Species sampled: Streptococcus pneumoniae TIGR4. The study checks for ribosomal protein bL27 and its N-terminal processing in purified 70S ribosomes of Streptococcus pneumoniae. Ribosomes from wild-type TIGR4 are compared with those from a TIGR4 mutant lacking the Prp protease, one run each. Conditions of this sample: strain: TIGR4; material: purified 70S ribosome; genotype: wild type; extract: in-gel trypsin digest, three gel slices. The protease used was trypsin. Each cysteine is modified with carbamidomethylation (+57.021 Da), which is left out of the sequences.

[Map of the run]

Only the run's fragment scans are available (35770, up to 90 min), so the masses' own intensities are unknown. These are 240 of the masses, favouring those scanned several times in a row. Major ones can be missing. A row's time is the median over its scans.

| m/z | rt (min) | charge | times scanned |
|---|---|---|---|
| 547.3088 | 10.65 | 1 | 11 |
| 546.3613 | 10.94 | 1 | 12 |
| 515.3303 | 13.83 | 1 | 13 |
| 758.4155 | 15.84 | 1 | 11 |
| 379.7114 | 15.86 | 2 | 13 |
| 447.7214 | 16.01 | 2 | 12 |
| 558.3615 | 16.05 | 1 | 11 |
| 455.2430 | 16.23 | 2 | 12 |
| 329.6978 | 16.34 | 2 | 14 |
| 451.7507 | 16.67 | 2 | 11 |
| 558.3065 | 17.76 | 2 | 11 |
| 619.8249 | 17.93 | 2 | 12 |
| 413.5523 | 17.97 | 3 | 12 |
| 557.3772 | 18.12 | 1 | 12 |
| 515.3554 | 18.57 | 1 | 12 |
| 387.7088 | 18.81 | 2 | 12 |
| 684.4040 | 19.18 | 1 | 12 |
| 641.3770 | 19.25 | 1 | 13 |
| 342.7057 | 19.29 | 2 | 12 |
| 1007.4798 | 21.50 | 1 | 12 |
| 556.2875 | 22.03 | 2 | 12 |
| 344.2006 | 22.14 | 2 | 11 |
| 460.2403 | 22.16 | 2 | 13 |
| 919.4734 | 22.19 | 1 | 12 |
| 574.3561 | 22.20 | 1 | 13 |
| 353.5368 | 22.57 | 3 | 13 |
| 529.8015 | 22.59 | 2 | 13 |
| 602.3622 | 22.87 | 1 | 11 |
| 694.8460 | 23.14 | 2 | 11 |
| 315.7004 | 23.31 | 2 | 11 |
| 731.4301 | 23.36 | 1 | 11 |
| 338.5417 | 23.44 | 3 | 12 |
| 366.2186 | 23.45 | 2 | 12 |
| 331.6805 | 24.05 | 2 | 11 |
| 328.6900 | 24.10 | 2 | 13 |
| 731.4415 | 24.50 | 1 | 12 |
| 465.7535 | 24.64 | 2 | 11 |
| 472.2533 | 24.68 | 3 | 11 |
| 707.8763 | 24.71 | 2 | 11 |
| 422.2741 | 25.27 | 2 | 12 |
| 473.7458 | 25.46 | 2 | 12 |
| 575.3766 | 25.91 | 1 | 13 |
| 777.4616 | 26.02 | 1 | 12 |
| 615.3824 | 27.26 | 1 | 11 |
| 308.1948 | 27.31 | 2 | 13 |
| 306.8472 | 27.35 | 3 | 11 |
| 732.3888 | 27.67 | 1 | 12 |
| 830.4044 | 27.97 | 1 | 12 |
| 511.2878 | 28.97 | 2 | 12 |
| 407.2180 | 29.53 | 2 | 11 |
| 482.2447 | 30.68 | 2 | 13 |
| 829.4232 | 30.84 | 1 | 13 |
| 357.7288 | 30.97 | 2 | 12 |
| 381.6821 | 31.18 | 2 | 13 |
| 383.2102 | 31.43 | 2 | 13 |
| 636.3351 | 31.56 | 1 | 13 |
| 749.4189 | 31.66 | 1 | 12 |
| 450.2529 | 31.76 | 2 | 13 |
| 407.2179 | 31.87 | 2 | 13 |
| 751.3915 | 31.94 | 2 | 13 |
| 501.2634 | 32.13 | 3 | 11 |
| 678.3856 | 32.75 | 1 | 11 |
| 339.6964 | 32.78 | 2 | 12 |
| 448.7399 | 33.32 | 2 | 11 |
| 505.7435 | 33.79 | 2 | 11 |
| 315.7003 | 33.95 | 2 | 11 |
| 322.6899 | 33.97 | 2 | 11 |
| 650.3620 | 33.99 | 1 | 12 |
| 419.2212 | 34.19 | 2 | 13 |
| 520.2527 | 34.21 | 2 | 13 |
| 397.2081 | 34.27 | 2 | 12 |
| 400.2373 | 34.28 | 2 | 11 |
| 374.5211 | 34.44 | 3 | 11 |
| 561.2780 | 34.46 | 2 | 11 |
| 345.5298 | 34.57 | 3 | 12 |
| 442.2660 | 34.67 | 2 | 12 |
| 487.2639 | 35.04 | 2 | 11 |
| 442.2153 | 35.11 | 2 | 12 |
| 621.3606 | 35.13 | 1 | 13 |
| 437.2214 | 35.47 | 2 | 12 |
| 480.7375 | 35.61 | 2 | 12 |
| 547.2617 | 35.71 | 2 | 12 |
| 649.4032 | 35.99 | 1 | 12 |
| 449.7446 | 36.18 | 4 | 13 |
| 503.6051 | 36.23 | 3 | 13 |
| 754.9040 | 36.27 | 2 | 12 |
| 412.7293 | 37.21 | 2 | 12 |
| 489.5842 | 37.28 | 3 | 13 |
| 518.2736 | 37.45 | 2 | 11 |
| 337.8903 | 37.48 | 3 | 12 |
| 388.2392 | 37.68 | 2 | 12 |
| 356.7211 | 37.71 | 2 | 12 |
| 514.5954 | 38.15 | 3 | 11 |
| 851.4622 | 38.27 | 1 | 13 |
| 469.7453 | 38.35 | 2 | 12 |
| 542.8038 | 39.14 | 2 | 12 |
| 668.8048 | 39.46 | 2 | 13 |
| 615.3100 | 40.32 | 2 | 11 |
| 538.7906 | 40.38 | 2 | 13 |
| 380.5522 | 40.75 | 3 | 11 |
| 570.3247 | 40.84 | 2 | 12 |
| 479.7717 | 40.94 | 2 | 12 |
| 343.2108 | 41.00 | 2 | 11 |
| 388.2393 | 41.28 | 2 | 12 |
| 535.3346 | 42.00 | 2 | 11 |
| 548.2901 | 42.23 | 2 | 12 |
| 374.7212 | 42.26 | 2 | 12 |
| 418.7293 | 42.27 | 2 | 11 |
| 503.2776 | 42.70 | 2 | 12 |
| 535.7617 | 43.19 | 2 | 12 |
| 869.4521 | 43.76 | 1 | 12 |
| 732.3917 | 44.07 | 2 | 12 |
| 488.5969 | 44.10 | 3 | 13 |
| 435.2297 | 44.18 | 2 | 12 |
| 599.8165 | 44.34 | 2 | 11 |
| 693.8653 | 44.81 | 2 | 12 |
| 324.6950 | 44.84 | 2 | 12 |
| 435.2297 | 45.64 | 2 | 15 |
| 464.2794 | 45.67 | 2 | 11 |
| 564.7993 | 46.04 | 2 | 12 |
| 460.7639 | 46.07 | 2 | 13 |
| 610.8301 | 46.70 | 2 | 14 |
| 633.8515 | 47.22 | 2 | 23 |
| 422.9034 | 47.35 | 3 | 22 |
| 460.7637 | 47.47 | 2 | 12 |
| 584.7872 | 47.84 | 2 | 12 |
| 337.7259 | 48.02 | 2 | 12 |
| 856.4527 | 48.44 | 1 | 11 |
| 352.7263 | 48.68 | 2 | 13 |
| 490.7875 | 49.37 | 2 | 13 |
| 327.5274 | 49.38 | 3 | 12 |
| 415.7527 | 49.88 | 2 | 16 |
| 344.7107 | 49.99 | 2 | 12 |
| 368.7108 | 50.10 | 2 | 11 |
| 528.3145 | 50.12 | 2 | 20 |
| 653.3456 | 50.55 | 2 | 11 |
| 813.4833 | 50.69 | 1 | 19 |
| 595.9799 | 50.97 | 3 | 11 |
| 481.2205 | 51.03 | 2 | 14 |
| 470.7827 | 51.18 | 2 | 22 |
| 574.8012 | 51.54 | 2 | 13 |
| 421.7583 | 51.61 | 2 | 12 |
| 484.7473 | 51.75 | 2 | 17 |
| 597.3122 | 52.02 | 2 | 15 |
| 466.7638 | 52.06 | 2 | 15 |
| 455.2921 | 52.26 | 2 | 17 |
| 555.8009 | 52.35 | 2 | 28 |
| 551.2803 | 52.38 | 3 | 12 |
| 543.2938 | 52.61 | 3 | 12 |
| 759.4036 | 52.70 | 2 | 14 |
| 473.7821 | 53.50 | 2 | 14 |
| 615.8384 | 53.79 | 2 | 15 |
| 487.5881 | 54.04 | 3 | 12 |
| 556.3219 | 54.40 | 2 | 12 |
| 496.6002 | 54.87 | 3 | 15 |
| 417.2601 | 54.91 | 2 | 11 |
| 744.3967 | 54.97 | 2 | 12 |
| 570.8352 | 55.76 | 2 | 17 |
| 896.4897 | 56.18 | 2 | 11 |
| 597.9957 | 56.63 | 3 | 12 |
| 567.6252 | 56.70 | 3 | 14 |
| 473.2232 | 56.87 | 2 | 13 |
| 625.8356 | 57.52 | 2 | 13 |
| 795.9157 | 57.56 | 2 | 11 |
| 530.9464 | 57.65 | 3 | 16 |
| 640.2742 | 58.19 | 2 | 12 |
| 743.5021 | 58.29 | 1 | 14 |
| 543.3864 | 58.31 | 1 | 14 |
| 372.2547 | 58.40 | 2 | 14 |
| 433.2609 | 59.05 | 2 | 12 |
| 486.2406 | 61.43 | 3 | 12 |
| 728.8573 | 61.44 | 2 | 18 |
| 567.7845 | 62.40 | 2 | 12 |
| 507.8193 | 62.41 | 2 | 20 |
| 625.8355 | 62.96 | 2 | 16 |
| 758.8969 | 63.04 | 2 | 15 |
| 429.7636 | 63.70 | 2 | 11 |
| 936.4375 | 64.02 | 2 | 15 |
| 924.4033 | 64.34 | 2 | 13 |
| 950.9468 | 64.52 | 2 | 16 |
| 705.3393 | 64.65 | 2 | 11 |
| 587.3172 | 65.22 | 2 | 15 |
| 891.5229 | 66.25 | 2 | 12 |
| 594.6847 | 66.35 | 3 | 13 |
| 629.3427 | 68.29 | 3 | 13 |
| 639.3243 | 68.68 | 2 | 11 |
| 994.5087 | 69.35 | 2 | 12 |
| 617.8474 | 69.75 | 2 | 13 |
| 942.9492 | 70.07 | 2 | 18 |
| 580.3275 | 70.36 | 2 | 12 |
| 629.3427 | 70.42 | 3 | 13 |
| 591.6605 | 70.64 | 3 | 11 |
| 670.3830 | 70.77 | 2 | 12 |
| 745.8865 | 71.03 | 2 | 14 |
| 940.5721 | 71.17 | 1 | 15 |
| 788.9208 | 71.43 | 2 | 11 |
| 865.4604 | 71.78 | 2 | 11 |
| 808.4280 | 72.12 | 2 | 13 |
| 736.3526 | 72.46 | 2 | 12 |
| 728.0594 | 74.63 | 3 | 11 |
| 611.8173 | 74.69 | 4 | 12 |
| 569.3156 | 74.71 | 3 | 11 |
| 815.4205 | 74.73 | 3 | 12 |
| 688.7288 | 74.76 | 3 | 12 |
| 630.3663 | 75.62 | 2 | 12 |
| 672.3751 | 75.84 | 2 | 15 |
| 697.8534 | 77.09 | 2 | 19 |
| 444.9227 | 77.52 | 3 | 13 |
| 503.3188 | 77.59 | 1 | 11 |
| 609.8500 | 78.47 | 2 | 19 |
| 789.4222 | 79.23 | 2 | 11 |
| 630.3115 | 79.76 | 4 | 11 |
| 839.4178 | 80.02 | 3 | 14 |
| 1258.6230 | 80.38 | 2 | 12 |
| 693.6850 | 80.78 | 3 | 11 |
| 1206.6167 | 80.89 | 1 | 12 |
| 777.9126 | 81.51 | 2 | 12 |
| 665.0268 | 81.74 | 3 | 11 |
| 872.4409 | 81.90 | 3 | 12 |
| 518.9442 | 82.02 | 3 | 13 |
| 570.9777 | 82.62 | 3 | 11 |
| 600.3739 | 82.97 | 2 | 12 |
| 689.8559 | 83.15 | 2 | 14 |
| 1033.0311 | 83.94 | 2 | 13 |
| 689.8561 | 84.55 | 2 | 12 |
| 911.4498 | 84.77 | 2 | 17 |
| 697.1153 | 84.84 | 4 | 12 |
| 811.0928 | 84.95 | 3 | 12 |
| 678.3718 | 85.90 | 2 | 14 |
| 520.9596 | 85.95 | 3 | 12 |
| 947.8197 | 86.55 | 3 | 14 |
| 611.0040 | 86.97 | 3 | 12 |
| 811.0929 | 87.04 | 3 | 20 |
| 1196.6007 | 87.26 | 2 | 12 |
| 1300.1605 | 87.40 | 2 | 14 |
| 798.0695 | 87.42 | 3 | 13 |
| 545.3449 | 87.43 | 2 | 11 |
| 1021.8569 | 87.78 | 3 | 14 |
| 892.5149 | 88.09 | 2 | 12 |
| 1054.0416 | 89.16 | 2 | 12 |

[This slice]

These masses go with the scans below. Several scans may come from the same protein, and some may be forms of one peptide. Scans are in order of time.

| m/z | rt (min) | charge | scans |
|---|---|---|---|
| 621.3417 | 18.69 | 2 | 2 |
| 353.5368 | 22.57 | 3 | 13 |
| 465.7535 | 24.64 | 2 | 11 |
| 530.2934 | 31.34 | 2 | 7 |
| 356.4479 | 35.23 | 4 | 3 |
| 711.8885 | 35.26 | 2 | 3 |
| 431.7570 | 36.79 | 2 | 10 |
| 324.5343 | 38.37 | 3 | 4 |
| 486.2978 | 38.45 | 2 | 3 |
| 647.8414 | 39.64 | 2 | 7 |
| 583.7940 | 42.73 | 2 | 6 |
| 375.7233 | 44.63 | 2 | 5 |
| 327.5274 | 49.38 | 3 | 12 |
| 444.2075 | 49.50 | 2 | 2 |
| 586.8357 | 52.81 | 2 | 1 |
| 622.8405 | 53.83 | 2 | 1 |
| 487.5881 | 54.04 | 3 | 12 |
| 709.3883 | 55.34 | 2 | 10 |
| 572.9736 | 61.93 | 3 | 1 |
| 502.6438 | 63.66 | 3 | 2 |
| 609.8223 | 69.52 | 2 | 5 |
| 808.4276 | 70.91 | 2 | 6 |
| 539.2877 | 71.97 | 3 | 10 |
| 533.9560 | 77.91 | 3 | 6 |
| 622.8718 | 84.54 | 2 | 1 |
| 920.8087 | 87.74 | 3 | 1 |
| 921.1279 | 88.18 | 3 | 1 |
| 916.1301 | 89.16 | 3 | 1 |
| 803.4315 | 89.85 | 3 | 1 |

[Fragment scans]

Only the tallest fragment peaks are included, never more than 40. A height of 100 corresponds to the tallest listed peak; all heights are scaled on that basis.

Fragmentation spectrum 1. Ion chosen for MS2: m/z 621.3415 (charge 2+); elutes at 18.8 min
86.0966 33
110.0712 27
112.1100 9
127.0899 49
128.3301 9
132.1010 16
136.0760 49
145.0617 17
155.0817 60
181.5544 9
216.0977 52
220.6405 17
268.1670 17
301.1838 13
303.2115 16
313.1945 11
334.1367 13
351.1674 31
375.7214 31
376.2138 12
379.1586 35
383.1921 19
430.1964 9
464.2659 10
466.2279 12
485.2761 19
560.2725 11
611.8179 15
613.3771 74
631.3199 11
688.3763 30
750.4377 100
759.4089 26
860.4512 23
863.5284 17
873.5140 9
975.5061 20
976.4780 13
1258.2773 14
Candidates, best first: {"SGAYIHGVRPGK": "99%"}
Marked peaks: y3 301.1838, y6 613.3771, y7 750.4377, y7++ 375.7214, y8 863.5284, b2 145.0617, b3 216.0977, b4 379.1586, a4 351.1674, int. PG 155.0817, Imm-L/I 86.0966, Imm-H 110.0712, Imm-Y 136.0760

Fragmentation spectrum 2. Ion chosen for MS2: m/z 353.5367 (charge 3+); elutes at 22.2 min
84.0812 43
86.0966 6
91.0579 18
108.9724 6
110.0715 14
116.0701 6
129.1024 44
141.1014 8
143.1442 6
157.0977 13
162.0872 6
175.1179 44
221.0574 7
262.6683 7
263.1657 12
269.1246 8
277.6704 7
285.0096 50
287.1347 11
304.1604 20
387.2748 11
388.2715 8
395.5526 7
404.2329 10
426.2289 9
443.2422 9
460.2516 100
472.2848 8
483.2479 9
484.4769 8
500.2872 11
Candidates, best first: {"KISNGVGVER": "90%"}
Marked peaks: y1 175.1179, y2 304.1604, y4 460.2516, b5 500.2872, y2-NH3 287.1347, b4-NH3 426.2289, b5-NH3 483.2479, a5 472.2848, Imm-K-NH3 84.0812, Imm-L/I 86.0966

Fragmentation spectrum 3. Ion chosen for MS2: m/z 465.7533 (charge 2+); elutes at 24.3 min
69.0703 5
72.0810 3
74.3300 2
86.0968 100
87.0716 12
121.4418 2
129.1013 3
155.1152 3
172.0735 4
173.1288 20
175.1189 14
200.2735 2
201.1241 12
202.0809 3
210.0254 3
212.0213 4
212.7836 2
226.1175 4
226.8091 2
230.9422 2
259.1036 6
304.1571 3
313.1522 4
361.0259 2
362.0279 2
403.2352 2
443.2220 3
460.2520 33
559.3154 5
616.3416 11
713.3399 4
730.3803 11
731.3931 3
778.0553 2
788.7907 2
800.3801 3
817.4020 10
Against scan 2, this peptide measures about 128.10 Da lighter. Shared peaks include scan 2's y1, y2 and y4.
Candidates, best first: {"ISNGVGVER": "99%"}
Marked peaks: y1 175.1189, y2 304.1571, y3 403.2352, y4 460.2520, y5 559.3154, y6 616.3416, y7 730.3803, y8 817.4020, b2 201.1241, y4-NH3 443.2220, y8-NH3 800.3801, a2 173.1288, int. NG 172.0735, int. SN 202.0809, int. SNG 259.1036, Imm-V 72.0810, Imm-L/I 86.0968

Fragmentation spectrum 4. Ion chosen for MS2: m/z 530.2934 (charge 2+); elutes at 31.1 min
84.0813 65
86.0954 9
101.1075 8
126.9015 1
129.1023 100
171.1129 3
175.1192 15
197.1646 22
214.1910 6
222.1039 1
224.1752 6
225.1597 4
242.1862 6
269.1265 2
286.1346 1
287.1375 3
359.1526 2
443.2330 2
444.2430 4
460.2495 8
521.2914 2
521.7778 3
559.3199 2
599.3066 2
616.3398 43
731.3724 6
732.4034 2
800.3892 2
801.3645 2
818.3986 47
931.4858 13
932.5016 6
Compared with scan 3, the neutral mass is about 129.08 Da heavier. Shared peaks include that scan's y1, y4, y5 and y6.
Candidates, best first: {"KISN(+0.98)GVGVER": "99%"}
Marked peaks: y1 175.1192, y4 460.2495, y5 559.3199, y6 616.3398, y7 731.3724, y8 818.3986, y9 931.4858, b2 242.1862, b4 444.2430, b9++ 443.2330, y2-NH3 287.1375, y6-NH3 599.3066, y8-H2O 800.3892, y8-NH3 801.3645, b2-H2O 224.1752, b2-NH3 225.1597, a1 101.1075, a2 214.1910, prec-H2O++ 521.2914, prec-NH3++ 521.7778, int. SN(+0.98)GV 359.1526, Imm-K-NH3 84.0813, Imm-L/I 86.0954

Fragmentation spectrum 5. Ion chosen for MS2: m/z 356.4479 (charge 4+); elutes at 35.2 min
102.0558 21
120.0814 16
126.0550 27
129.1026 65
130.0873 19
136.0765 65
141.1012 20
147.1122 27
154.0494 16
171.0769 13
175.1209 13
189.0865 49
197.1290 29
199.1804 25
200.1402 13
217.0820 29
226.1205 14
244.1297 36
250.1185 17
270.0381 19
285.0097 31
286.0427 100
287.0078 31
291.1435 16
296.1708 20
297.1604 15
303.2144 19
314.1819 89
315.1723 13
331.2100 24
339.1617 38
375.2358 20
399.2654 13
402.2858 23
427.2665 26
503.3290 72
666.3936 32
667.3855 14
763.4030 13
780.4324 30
Candidates, best first: {"KGAGISENYTVRK": "99%"}
Marked peaks: y1 147.1122, y2 303.2144, y3 402.2858, y4 503.3290, y5 666.3936, y6 780.4324, b4 314.1819, b5 427.2665, y1-H2O 129.1026, y1-NH3 130.0873, y6-NH3 763.4030, b4-H2O 296.1708, Imm-E 102.0558, Imm-Y 136.0765

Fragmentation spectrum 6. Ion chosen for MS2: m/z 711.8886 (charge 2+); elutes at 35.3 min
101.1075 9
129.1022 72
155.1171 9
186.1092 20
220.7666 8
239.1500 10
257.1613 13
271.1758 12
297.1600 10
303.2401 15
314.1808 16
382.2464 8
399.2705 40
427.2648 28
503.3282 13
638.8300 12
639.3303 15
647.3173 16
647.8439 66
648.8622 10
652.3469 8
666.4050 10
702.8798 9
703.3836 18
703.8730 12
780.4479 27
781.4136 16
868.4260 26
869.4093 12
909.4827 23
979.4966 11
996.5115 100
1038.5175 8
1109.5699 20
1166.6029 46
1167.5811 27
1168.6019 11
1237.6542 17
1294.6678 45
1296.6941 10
Same neutral mass as scan 5, in a different charge state and at about the same time. Recurring here: that scan's b4, b5, y4, y5 and y6.
Candidates, best first: {"KGAGISENYTVRK": "99%"}
Marked peaks: y4 503.3282, y5 666.4050, y6 780.4479, y7 909.4827, y8 996.5115, y10 1166.6029, y11 1237.6542, y12 1294.6678, y12++ 647.8439, b3 257.1613, b4 314.1808, b5 427.2648, b12++ 638.8300, y1-H2O 129.1022, y8-NH3 979.4966, y12-NH3++ 639.3303, b3-H2O 239.1500, b4-NH3 297.1600, a1 101.1075, a5 399.2705, prec-H2O++ 702.8798, prec-NH3++ 703.3836

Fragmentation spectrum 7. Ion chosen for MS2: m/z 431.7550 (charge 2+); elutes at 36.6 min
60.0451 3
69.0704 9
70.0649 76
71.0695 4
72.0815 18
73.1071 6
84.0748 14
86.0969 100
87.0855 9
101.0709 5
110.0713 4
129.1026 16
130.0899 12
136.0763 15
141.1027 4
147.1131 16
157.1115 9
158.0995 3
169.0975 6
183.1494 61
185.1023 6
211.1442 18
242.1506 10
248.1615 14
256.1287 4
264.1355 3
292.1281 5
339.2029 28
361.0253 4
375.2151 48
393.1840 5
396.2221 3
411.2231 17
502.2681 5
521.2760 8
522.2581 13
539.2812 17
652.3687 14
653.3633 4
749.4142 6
Candidates, best first: {"IPIQYTK": "99%"}
Marked peaks: y1 147.1131, y2 248.1615, y3 411.2231, y4 539.2812, y5 652.3687, y6 749.4142, y6++ 375.2151, b2 211.1442, y1-H2O 129.1026, y4-H2O 521.2760, y4-NH3 522.2581, a2 183.1494, int. IQ 242.1506, int. QY-CO 264.1355, int. QY 292.1281, int. PIQ 339.2029, int. PIQY 502.2681, Imm-P 70.0649, Imm-L/I 86.0969, Imm-Q 101.0709, Imm-Y 136.0763, Imm-P isotope 71.0695

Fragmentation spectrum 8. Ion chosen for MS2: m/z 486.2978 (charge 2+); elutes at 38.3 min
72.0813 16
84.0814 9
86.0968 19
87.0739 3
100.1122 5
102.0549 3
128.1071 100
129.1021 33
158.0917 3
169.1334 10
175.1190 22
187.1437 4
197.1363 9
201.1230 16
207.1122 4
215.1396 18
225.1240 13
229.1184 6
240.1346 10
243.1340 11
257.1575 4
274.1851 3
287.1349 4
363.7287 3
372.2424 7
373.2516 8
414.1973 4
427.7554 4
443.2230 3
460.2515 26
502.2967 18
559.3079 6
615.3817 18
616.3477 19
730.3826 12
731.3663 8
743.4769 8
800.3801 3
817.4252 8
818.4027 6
Candidates, best first: {"VEKIEVVR": "99%"}
Marked peaks: y1 175.1190, y2 274.1851, y3 373.2516, y4 502.2967, y5 615.3817, y6 743.4769, y6++ 372.2424, b2 229.1184, y1-NH3 158.0917, y2-NH3 257.1575, y6-NH3++ 363.7287, y7-H2O++ 427.7554, a2 201.1230, Imm-V 72.0813, Imm-K-NH3 84.0814, Imm-L/I 86.0968, Imm-E 102.0549

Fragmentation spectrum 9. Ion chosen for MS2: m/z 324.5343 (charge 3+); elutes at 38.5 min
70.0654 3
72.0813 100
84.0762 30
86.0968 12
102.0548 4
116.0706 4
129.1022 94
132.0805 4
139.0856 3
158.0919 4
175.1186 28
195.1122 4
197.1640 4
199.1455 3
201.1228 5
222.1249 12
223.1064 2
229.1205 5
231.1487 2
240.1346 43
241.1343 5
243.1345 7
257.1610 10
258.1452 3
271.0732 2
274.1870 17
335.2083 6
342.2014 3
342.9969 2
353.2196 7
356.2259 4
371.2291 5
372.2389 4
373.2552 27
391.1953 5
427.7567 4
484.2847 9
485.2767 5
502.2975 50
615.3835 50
The same neutral mass as scan 8, at another charge and at about the same time. The peaks in common include scan 8's b2, y1, y2, y3, y4, y5 and y6++.
Candidates, best first: {"VEKIEVVR": "99%"}
Marked peaks: y1 175.1186, y2 274.1870, y3 373.2552, y4 502.2975, y5 615.3835, y6++ 372.2389, b2 229.1205, y1-NH3 158.0919, y2-NH3 257.1610, y3-NH3 356.2259, y4-H2O 484.2847, y7-H2O++ 427.7567, a2 201.1228, int. VV 199.1455, int. EK-H2O 240.1346, int. IE 243.1345, int. EK 258.1452, int. IEV 342.2014, int. EKI-H2O 353.2196, int. EKI 371.2291, Imm-V 72.0813, Imm-L/I 86.0968, Imm-E 102.0548

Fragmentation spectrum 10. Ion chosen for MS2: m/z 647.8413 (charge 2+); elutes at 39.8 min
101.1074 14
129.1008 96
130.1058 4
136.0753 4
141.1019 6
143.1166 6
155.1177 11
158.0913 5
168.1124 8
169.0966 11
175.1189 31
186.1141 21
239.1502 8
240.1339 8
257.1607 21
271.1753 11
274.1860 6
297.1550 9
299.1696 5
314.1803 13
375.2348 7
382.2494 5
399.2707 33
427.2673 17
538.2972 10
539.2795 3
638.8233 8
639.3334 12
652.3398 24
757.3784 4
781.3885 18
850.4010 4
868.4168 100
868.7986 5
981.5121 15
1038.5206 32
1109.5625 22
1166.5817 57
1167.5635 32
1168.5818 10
Against scan 5, the neutral mass is about 128.09 Da lighter. The peaks in common include that scan's b4 and b5. Shifted by that mass: scan 5's y2 to 175.1189 (y1 here), y3 to 274.1860 (y2 here), y4 to 375.2348 (y3 here), y5 to 538.2972 (y4 here), y6 to 652.3398 (y5 here).
Candidates, best first: {"KGAGISENYTVR": "99%"}
Marked peaks: y1 175.1189, y2 274.1860, y3 375.2348, y4 538.2972, y5 652.3398, y6 781.3885, y7 868.4168, y8 981.5121, y9 1038.5206, y10 1109.5625, y11 1166.5817, b3 257.1607, b4 314.1803, b5 427.2673, b8 757.3784, y1-NH3 158.0913, y7-H2O 850.4010, b2-H2O 168.1124, b2-NH3 169.0966, b3-H2O 239.1502, b3-NH3 240.1339, b4-NH3 297.1550, a1 101.1074, a5 399.2707, prec-NH3++ 639.3334, int. GAGI 299.1696, Imm-Y 136.0753

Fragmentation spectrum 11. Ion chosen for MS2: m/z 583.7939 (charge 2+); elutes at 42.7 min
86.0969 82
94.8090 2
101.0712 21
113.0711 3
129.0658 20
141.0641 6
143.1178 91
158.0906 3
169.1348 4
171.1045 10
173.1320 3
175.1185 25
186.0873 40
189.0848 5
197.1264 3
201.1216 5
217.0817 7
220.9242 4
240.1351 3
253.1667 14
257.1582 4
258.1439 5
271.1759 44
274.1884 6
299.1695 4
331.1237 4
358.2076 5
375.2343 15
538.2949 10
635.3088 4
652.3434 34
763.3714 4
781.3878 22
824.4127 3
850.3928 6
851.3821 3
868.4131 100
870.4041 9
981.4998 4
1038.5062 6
Against scan 10, this peptide measures about 128.09 Da lighter. The peaks in common include scan 10's y2, y3, y4, y5, y6, y7, y8 and y9. Moved by the same mass: that scan's b3 to 129.0658 (b2 here), b4 to 186.0873 (b3 here), b5 to 299.1695 (b4 here).
Candidates, best first: {"GAGISENYTVR": "99%"}
Marked peaks: y1 175.1185, y2 274.1884, y3 375.2343, y4 538.2949, y5 652.3434, y6 781.3878, y7 868.4131, y8 981.4998, y9 1038.5062, b2 129.0658, b3 186.0873, b4 299.1695, y2-NH3 257.1582, y3-NH3 358.2076, y5-NH3 635.3088, y6-H2O 763.3714, y7-H2O 850.3928, y7-NH3 851.3821, a2 101.0712, a3 158.0906, a4 271.1759, int. SE-CO 189.0848, int. IS 201.1216, int. SE 217.0817, int. GIS-H2O 240.1351, int. GIS 258.1439, int. SEN 331.1237, Imm-L/I 86.0969

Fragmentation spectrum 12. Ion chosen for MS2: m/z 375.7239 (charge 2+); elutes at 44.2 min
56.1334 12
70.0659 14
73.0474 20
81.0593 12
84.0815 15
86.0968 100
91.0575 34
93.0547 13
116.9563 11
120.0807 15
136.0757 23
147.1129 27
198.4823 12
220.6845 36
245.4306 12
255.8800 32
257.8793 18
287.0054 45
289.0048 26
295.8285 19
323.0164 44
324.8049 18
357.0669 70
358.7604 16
Candidates, best first: no reliable match

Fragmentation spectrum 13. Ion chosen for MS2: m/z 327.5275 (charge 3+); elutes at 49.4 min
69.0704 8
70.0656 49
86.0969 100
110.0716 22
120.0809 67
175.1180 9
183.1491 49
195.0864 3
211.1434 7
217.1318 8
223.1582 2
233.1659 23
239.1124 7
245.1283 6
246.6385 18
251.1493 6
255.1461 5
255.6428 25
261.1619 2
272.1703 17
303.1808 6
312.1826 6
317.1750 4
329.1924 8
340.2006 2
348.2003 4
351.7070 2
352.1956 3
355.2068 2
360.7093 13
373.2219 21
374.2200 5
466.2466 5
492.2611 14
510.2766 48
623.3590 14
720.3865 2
Candidates, best first: {"IFPIHTPR": "99%"}
Marked peaks: y1 175.1180, y2 272.1703, y3 373.2219, y4 510.2766, y4++ 255.6428, y5 623.3590, y5++ 312.1826, y6++ 360.7093, b2 261.1619, b6++ 355.2068, y2-NH3 255.1461, y4-H2O 492.2611, y4-H2O++ 246.6385, y5-H2O++ 303.1808, y6-H2O++ 351.7070, y6-NH3++ 352.1956, b3-H2O 340.2006, a2 233.1659, int. PI-CO 183.1491, int. PI 211.1434, int. FP-CO 217.1318, int. HT 239.1124, int. FP 245.1283, int. IH 251.1493, int. PIH 348.2003, Imm-P 70.0656, Imm-L/I 86.0969, Imm-H 110.0716, Imm-F 120.0809

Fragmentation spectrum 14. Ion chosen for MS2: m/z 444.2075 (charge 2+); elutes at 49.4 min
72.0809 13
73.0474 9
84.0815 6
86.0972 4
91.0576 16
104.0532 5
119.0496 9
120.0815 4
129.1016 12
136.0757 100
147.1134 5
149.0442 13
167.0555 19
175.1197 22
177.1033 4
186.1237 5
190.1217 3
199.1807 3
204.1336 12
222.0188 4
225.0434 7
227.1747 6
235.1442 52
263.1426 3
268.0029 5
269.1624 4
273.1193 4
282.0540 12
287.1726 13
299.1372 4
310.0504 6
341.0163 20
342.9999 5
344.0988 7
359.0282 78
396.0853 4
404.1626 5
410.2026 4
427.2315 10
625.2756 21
Candidates, best first: {"YVGFMDR": "65%"}
Marked peaks: y1 175.1197, y5 625.2756, b2 263.1426, y2-NH3 273.1193, y3-NH3 404.1626, a2 235.1442, Imm-V 72.0809, Imm-M 104.0532, Imm-F 120.0815, Imm-Y 136.0757

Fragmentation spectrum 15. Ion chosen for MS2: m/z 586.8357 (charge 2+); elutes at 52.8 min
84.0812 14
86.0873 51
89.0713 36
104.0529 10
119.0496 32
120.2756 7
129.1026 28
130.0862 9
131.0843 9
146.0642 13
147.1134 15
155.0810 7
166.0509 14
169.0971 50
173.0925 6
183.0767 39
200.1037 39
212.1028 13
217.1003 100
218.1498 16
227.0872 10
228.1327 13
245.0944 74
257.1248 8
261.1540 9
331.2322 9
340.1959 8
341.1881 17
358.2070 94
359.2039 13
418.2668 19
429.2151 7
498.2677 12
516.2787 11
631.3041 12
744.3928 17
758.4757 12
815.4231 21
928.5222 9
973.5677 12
Candidates, best first: {"AQGGTGLGLSIAK": "99%"}
Marked peaks: y1 147.1134, y2 218.1498, y3 331.2322, y4 418.2668, y8 758.4757, y11 973.5677, b2 200.1037, b3 257.1248, y1-H2O 129.1026, y1-NH3 130.0862, b2-NH3 183.0767, Imm-K-NH3 84.0812

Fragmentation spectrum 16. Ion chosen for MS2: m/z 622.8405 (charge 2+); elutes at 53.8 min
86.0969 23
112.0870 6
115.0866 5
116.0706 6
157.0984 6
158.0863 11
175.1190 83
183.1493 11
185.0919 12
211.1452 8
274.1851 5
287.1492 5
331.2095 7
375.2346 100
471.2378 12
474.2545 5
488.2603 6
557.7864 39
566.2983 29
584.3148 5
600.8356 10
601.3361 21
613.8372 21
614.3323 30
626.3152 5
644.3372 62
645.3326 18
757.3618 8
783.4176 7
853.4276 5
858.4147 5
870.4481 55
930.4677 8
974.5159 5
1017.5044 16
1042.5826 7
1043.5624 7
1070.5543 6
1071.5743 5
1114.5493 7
Candidates, best first: {"IPSFRPGDTVR": "99%"}
Marked peaks: y1 175.1190, y2 274.1851, y3 375.2346, y6 644.3372, y8++ 474.2545, y10++ 566.2983, b2 211.1452, b5 601.3361, b8 870.4481, b10 1070.5543, y6-H2O 626.3152, y7-NH3 783.4176, y8-NH3 930.4677, y9-NH3 1017.5044, y10-NH3 1114.5493, y10-NH3++ 557.7864, b5-NH3 584.3148, b8-NH3 853.4276, a2 183.1493, prec-H2O++ 613.8372, prec-NH3++ 614.3323, int. PS-CO 157.0984, int. PS 185.0919, int. PSFR 488.2603, Imm-L/I 86.0969, Imm-R-NH3 112.0870

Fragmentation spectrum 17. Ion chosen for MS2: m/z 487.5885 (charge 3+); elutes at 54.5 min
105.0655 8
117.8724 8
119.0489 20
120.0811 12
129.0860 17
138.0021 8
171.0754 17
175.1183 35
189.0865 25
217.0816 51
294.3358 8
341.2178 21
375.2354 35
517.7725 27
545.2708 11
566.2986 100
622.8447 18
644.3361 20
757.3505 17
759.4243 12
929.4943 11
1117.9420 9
Against scan 16, this peptide measures about 216.08 Da heavier. The peaks in common include that scan's y1, y3, y6 and y10++.
Candidates, best first: {"TDIPSFRPGDTVR": "99%"}
Marked peaks: y1 175.1183, y3 375.2354, y6 644.3361, y9++ 517.7725, y10++ 566.2986, y11++ 622.8447, b2 217.0816, y2-NH3++ 129.0860, y8-H2O 929.4943, a2 189.0865, Imm-F 120.0811

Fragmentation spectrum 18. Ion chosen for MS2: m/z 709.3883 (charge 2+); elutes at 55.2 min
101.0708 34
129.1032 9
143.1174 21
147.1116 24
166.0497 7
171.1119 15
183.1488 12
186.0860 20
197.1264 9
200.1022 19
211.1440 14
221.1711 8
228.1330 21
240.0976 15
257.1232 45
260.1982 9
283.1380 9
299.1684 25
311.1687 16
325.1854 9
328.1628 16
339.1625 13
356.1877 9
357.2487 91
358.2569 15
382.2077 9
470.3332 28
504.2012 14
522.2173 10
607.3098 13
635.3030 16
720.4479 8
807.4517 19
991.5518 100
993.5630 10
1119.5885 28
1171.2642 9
Candidates, best first: {"VAQGAPSSSYLPLK": "99%"}
Marked peaks: y1 147.1116, y2 260.1982, y3 357.2487, y4 470.3332, y7 807.4517, y9 991.5518, y11 1119.5885, b2 171.1119, b3 299.1684, b4 356.1877, b4-NH3 339.1625, a2 143.1174, int. LP-CO 183.1488, int. QG 186.0860, int. AQ 200.1022, int. LP 211.1440, int. AQG 257.1232, int. PSSSY 522.2173, int. PSSSYL 635.3030, Imm-Q 101.0708

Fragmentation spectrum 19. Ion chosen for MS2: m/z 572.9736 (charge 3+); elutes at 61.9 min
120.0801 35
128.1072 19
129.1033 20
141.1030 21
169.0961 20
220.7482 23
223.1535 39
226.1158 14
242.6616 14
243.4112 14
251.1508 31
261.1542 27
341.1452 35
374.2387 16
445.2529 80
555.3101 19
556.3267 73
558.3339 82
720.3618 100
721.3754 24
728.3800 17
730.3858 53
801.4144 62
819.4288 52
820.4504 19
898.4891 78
Candidates, best first: {"HIGPSLDVPAGDIGVGGR": "90%"}
Marked peaks: y5 445.2529, y6 558.3339, y8 730.3858, y9 801.4144, y10 898.4891, b2 251.1508, b7 720.3618, b8 819.4288, a2 223.1535, int. PA-CO 141.1030, int. PA 169.0961, int. PAGD 341.1452

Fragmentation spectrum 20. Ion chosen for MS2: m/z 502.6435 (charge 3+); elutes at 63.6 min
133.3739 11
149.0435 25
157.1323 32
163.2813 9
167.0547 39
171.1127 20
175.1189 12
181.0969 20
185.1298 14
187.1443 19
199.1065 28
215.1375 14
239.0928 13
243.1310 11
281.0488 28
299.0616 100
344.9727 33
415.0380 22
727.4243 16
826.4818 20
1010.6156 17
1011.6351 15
Candidates, best first: {"ALPTIAIVGRPNVGK": "90%"}
Marked peaks: y7 727.4243, y8 826.4818, y10 1010.6156, b2 185.1298, a2 157.1323

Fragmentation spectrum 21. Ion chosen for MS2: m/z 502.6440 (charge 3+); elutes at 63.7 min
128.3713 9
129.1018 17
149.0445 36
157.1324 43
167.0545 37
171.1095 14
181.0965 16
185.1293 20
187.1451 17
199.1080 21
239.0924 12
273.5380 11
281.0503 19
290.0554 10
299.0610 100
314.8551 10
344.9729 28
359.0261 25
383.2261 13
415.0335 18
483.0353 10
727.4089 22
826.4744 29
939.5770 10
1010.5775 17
The same precursor as scan 20 and at about the same time. Shared peaks include that scan's b2, y7 and y8.
Candidates, best first: {"ALPTIAIVGRPNVGK": "90%"}
Marked peaks: y7 727.4089, y8 826.4744, y9 939.5770, b2 185.1293, b4 383.2261, y1-H2O 129.1018, a2 157.1324

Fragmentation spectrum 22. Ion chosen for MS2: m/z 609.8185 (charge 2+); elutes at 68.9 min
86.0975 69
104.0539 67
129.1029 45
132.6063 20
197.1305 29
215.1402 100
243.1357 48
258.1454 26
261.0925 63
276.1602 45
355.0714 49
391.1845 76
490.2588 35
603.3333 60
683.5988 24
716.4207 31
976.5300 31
Candidates, best first: {"ELMEILVDEK": "99%"}
Marked peaks: y2 276.1602, y3 391.1845, y4 490.2588, y5 603.3333, y6 716.4207, b2 243.1357, y1-H2O 129.1029, y2-H2O 258.1454, a2 215.1402, int. ME 261.0925, Imm-L/I 86.0975, Imm-M 104.0539

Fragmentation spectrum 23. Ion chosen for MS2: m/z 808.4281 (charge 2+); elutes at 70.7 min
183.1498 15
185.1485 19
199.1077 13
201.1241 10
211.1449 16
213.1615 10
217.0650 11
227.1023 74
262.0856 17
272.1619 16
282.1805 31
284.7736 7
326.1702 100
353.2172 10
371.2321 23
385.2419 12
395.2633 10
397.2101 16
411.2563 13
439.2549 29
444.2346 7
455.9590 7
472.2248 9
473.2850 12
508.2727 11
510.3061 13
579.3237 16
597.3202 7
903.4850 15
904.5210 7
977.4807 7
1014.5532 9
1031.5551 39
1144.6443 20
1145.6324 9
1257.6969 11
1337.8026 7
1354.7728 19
Candidates, best first: {"M(+15.99)NPLIQSLTEGQLR": "90%"}
Marked peaks: y4 473.2850, y8 903.4850, y9 1031.5551, y10 1144.6443, y11 1257.6969, y12 1354.7728, b2 262.0856, b4 472.2248

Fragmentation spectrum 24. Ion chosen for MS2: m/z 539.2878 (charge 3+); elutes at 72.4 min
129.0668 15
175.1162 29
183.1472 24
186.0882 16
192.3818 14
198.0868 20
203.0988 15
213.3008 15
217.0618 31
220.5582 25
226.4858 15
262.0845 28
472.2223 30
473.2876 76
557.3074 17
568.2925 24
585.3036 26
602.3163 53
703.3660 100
Same neutral mass as scan 23, at another charge, but 2 min later. Recurring here: scan 23's b2, b4 and y4.
Candidates, best first: {"M(+15.99)NPLIQSLTEGQLR": "99%"}
Marked peaks: y1 175.1162, y4 473.2876, y5 602.3163, y6 703.3660, b2 262.0845, b4 472.2223, b5 585.3036, b2-CH4SO 198.0868, a5 557.3074, int. GQ 186.0882

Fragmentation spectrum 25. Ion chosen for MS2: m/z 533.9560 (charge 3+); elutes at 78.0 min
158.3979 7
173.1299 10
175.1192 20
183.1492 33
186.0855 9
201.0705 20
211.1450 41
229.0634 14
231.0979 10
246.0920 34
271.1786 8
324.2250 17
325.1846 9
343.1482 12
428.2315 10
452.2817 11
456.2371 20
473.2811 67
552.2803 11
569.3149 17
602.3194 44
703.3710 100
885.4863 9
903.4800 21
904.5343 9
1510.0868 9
Relative to scan 24, the neutral mass is about 16.00 Da lighter. Shared peaks include that scan's y1, y4, y5 and y6. Moved by the same mass: that scan's b2 to 246.0920, b5 to 569.3149.
Candidates, best first: {"MNPLIQSLTEGQLR": "99%"}
Marked peaks: y1 175.1192, y4 473.2811, y5 602.3194, y6 703.3710, y8 903.4800, b2 246.0920, b3 343.1482, b5 569.3149, y2-NH3 271.1786, y8-H2O 885.4863, b2-NH3 229.0634, b5-NH3 552.2803, int. PL-CO 183.1492, int. GQ 186.0855, int. PL 211.1450, int. TE 231.0979, int. PLI 324.2250, int. NPL 325.1846

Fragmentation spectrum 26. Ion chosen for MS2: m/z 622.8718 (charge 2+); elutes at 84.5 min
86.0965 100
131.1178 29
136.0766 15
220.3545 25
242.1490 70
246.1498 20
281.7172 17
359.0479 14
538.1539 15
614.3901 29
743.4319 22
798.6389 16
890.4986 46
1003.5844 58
Candidates, best first: {"IQIFEGVVIAR": "90%"}
Marked peaks: y2 246.1498, y6 614.3901, y7 743.4319, y8 890.4986, y9 1003.5844, b2 242.1490, Imm-L/I 86.0965

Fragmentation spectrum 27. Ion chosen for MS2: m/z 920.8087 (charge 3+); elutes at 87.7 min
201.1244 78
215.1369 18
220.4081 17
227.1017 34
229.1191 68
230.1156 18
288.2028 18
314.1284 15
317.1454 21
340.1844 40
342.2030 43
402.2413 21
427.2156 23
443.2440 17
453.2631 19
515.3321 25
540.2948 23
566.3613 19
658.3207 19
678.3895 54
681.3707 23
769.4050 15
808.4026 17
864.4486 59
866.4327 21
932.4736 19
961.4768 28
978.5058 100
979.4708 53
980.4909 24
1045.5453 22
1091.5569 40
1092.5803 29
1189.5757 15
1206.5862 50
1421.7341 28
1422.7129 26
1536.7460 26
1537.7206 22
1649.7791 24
Candidates, best first: {"DLITQSPELLLDSQDINGEYLNLR isolated at M+1": "85%"}
Marked peaks: y2 288.2028, y3 402.2413, y4 515.3321, y5 678.3895, y7 864.4486, y8 978.5058, y13 1536.7460, b2 229.1191, b3 342.2030, b4 443.2440, y8-NH3 961.4768, y10-NH3 1189.5757, b8-H2O 866.4327, b9-NH3 980.4909, b10-H2O 1092.5803, a2 201.1244, int. IT 215.1369, int. PE 227.1017, int. TQ 230.1156, int. TQS 317.1454, int. PEL 340.1844, int. SPEL 427.2156

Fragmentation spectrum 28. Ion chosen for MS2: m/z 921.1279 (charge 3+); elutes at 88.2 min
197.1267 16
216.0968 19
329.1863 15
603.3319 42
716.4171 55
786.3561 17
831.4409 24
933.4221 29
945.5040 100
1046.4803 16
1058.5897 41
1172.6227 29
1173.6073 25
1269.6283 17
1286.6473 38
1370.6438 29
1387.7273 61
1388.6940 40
Candidates, best first: {"VLDM(+15.99)QGGSEITNITNNLNDLSEVIR": "90%"}
Marked peaks: y6 716.4171, y7 831.4409, y8 945.5040, y9 1058.5897, y10 1172.6227, y11 1286.6473, y12 1387.7273, b10 1046.4803, y11-NH3 1269.6283, b8-H2O 786.3561, int. TN 216.0968

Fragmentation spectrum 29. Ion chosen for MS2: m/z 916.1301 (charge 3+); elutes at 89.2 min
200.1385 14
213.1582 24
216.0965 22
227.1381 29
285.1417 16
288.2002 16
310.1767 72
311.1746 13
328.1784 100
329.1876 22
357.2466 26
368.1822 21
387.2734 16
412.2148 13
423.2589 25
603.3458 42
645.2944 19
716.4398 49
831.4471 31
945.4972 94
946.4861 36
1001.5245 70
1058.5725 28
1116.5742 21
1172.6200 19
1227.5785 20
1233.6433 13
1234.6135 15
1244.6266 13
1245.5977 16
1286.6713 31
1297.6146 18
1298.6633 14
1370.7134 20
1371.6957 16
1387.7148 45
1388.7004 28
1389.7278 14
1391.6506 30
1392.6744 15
Candidates, best first: {"VLDMQGGSEITNITNNLNDLSEVIR isolated at M+1": "99%"}
Marked peaks: y2 288.2002, y3 387.2734, y5 603.3458, y6 716.4398, y7 831.4471, y8 945.4972, y9 1058.5725, y10 1172.6200, y11 1286.6713, y12 1387.7148, b2 213.1582, b12 1245.5977, y12-NH3 1370.7134, b3-H2O 310.1767, b12-H2O 1227.5785, int. TN 216.0965

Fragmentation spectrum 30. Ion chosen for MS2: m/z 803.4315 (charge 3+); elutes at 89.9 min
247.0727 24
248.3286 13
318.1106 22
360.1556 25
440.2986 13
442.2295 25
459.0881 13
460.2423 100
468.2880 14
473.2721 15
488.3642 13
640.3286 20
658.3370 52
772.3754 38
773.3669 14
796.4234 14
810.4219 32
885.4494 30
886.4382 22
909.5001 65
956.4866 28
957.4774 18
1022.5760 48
Candidates, best first: {"IPSAVLNDVIMDAIAINPTPTDK": "90%"}
Marked peaks: y4 460.2423, y6 658.3370, y7 772.3754, y8 885.4494, y9 956.4866, b5 468.2880, b8 810.4219, b9 909.5001, b10 1022.5760, y4-H2O 442.2295, y6-H2O 640.3286, int. MD 247.0727, int. MDA 318.1106, int. IMD 360.1556

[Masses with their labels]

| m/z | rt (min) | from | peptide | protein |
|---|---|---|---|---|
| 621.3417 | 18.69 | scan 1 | SGAYIHGVRPGK | secY |
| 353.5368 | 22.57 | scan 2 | KISNGVGVER | rplS |
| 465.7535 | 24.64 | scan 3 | ISNGVGVER | rplS |
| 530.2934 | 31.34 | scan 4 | KISN(+0.98)GVGVER | rplS |
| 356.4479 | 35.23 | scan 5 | KGAGISENYTVRK | rplS |
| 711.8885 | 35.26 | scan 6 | KGAGISENYTVRK | rplS |
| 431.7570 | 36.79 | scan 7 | IPIQYTK | secY |
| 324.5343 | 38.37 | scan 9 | VEKIEVVR | rplS |
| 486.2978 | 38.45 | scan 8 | VEKIEVVR | rplS |
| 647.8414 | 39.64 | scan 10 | KGAGISENYTVR | rplS |
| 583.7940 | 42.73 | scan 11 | GAGISENYTVR | rplS |
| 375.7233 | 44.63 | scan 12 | unknown | - |
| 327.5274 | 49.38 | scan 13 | IFPIHTPR | rplS |
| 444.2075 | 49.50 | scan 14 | YVGFMDR (uncertain) | secY, if the peptide is right |
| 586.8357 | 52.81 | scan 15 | AQGGTGLGLSIAK | walK |
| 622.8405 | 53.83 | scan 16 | IPSFRPGDTVR | rplS |
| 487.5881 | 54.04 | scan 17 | TDIPSFRPGDTVR | rplS |
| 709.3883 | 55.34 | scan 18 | VAQGAPSSSYLPLK | secY |
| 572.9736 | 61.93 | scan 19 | HIGPSLDVPAGDIGVGGR | gdhA |
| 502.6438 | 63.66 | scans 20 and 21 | ALPTIAIVGRPNVGK | der |
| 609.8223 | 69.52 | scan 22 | ELMEILVDEK | rocS |
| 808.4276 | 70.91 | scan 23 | M(+15.99)NPLIQSLTEGQLR | rplS |
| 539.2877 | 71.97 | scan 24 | M(+15.99)NPLIQSLTEGQLR | rplS |
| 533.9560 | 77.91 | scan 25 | MNPLIQSLTEGQLR | rplS |
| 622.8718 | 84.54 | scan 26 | IQIFEGVVIAR | rplS |
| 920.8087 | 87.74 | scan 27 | DLITQSPELLLDSQDINGEYLNLR isolated at M+1 | walK |
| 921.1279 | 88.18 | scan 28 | VLDM(+15.99)QGGSEITNITNNLNDLSEVIR | walK |
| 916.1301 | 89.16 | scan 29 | VLDMQGGSEITNITNNLNDLSEVIR isolated at M+1 | walK |
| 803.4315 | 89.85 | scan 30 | IPSAVLNDVIMDAIAINPTPTDK | der |

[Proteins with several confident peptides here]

- Scans 1, 7 and 18: 3 peptides of Protein translocase subunit SecY (secY, A0A0H2UNE3). These scans cover residues 244-264 and 346-357 of its 436 residues. Scan 14 may belong here too.
- Scans 2, 3, 4, 5, 6, 8, 9, 10, 11, 13, 16, 17, 23, 24, 25 and 26: 11 peptides of Large ribosomal subunit protein bL19 (rplS, Q97QC6). These scans cover residues 1-27 and 40-88 of its 115 residues.
- Scans 15, 27, 28 and 29: 3 peptides of Sensor histidine protein kinase/phosphatase WalK (walK, Q8DPL8). These scans cover residues 59-83, 153-176 and 393-405 of its 449 residues.
- Scans 20, 21 and 30: 2 peptides of GTPase Der (der, P64062). These scans cover residues 2-16 and 354-376 of its 436 residues.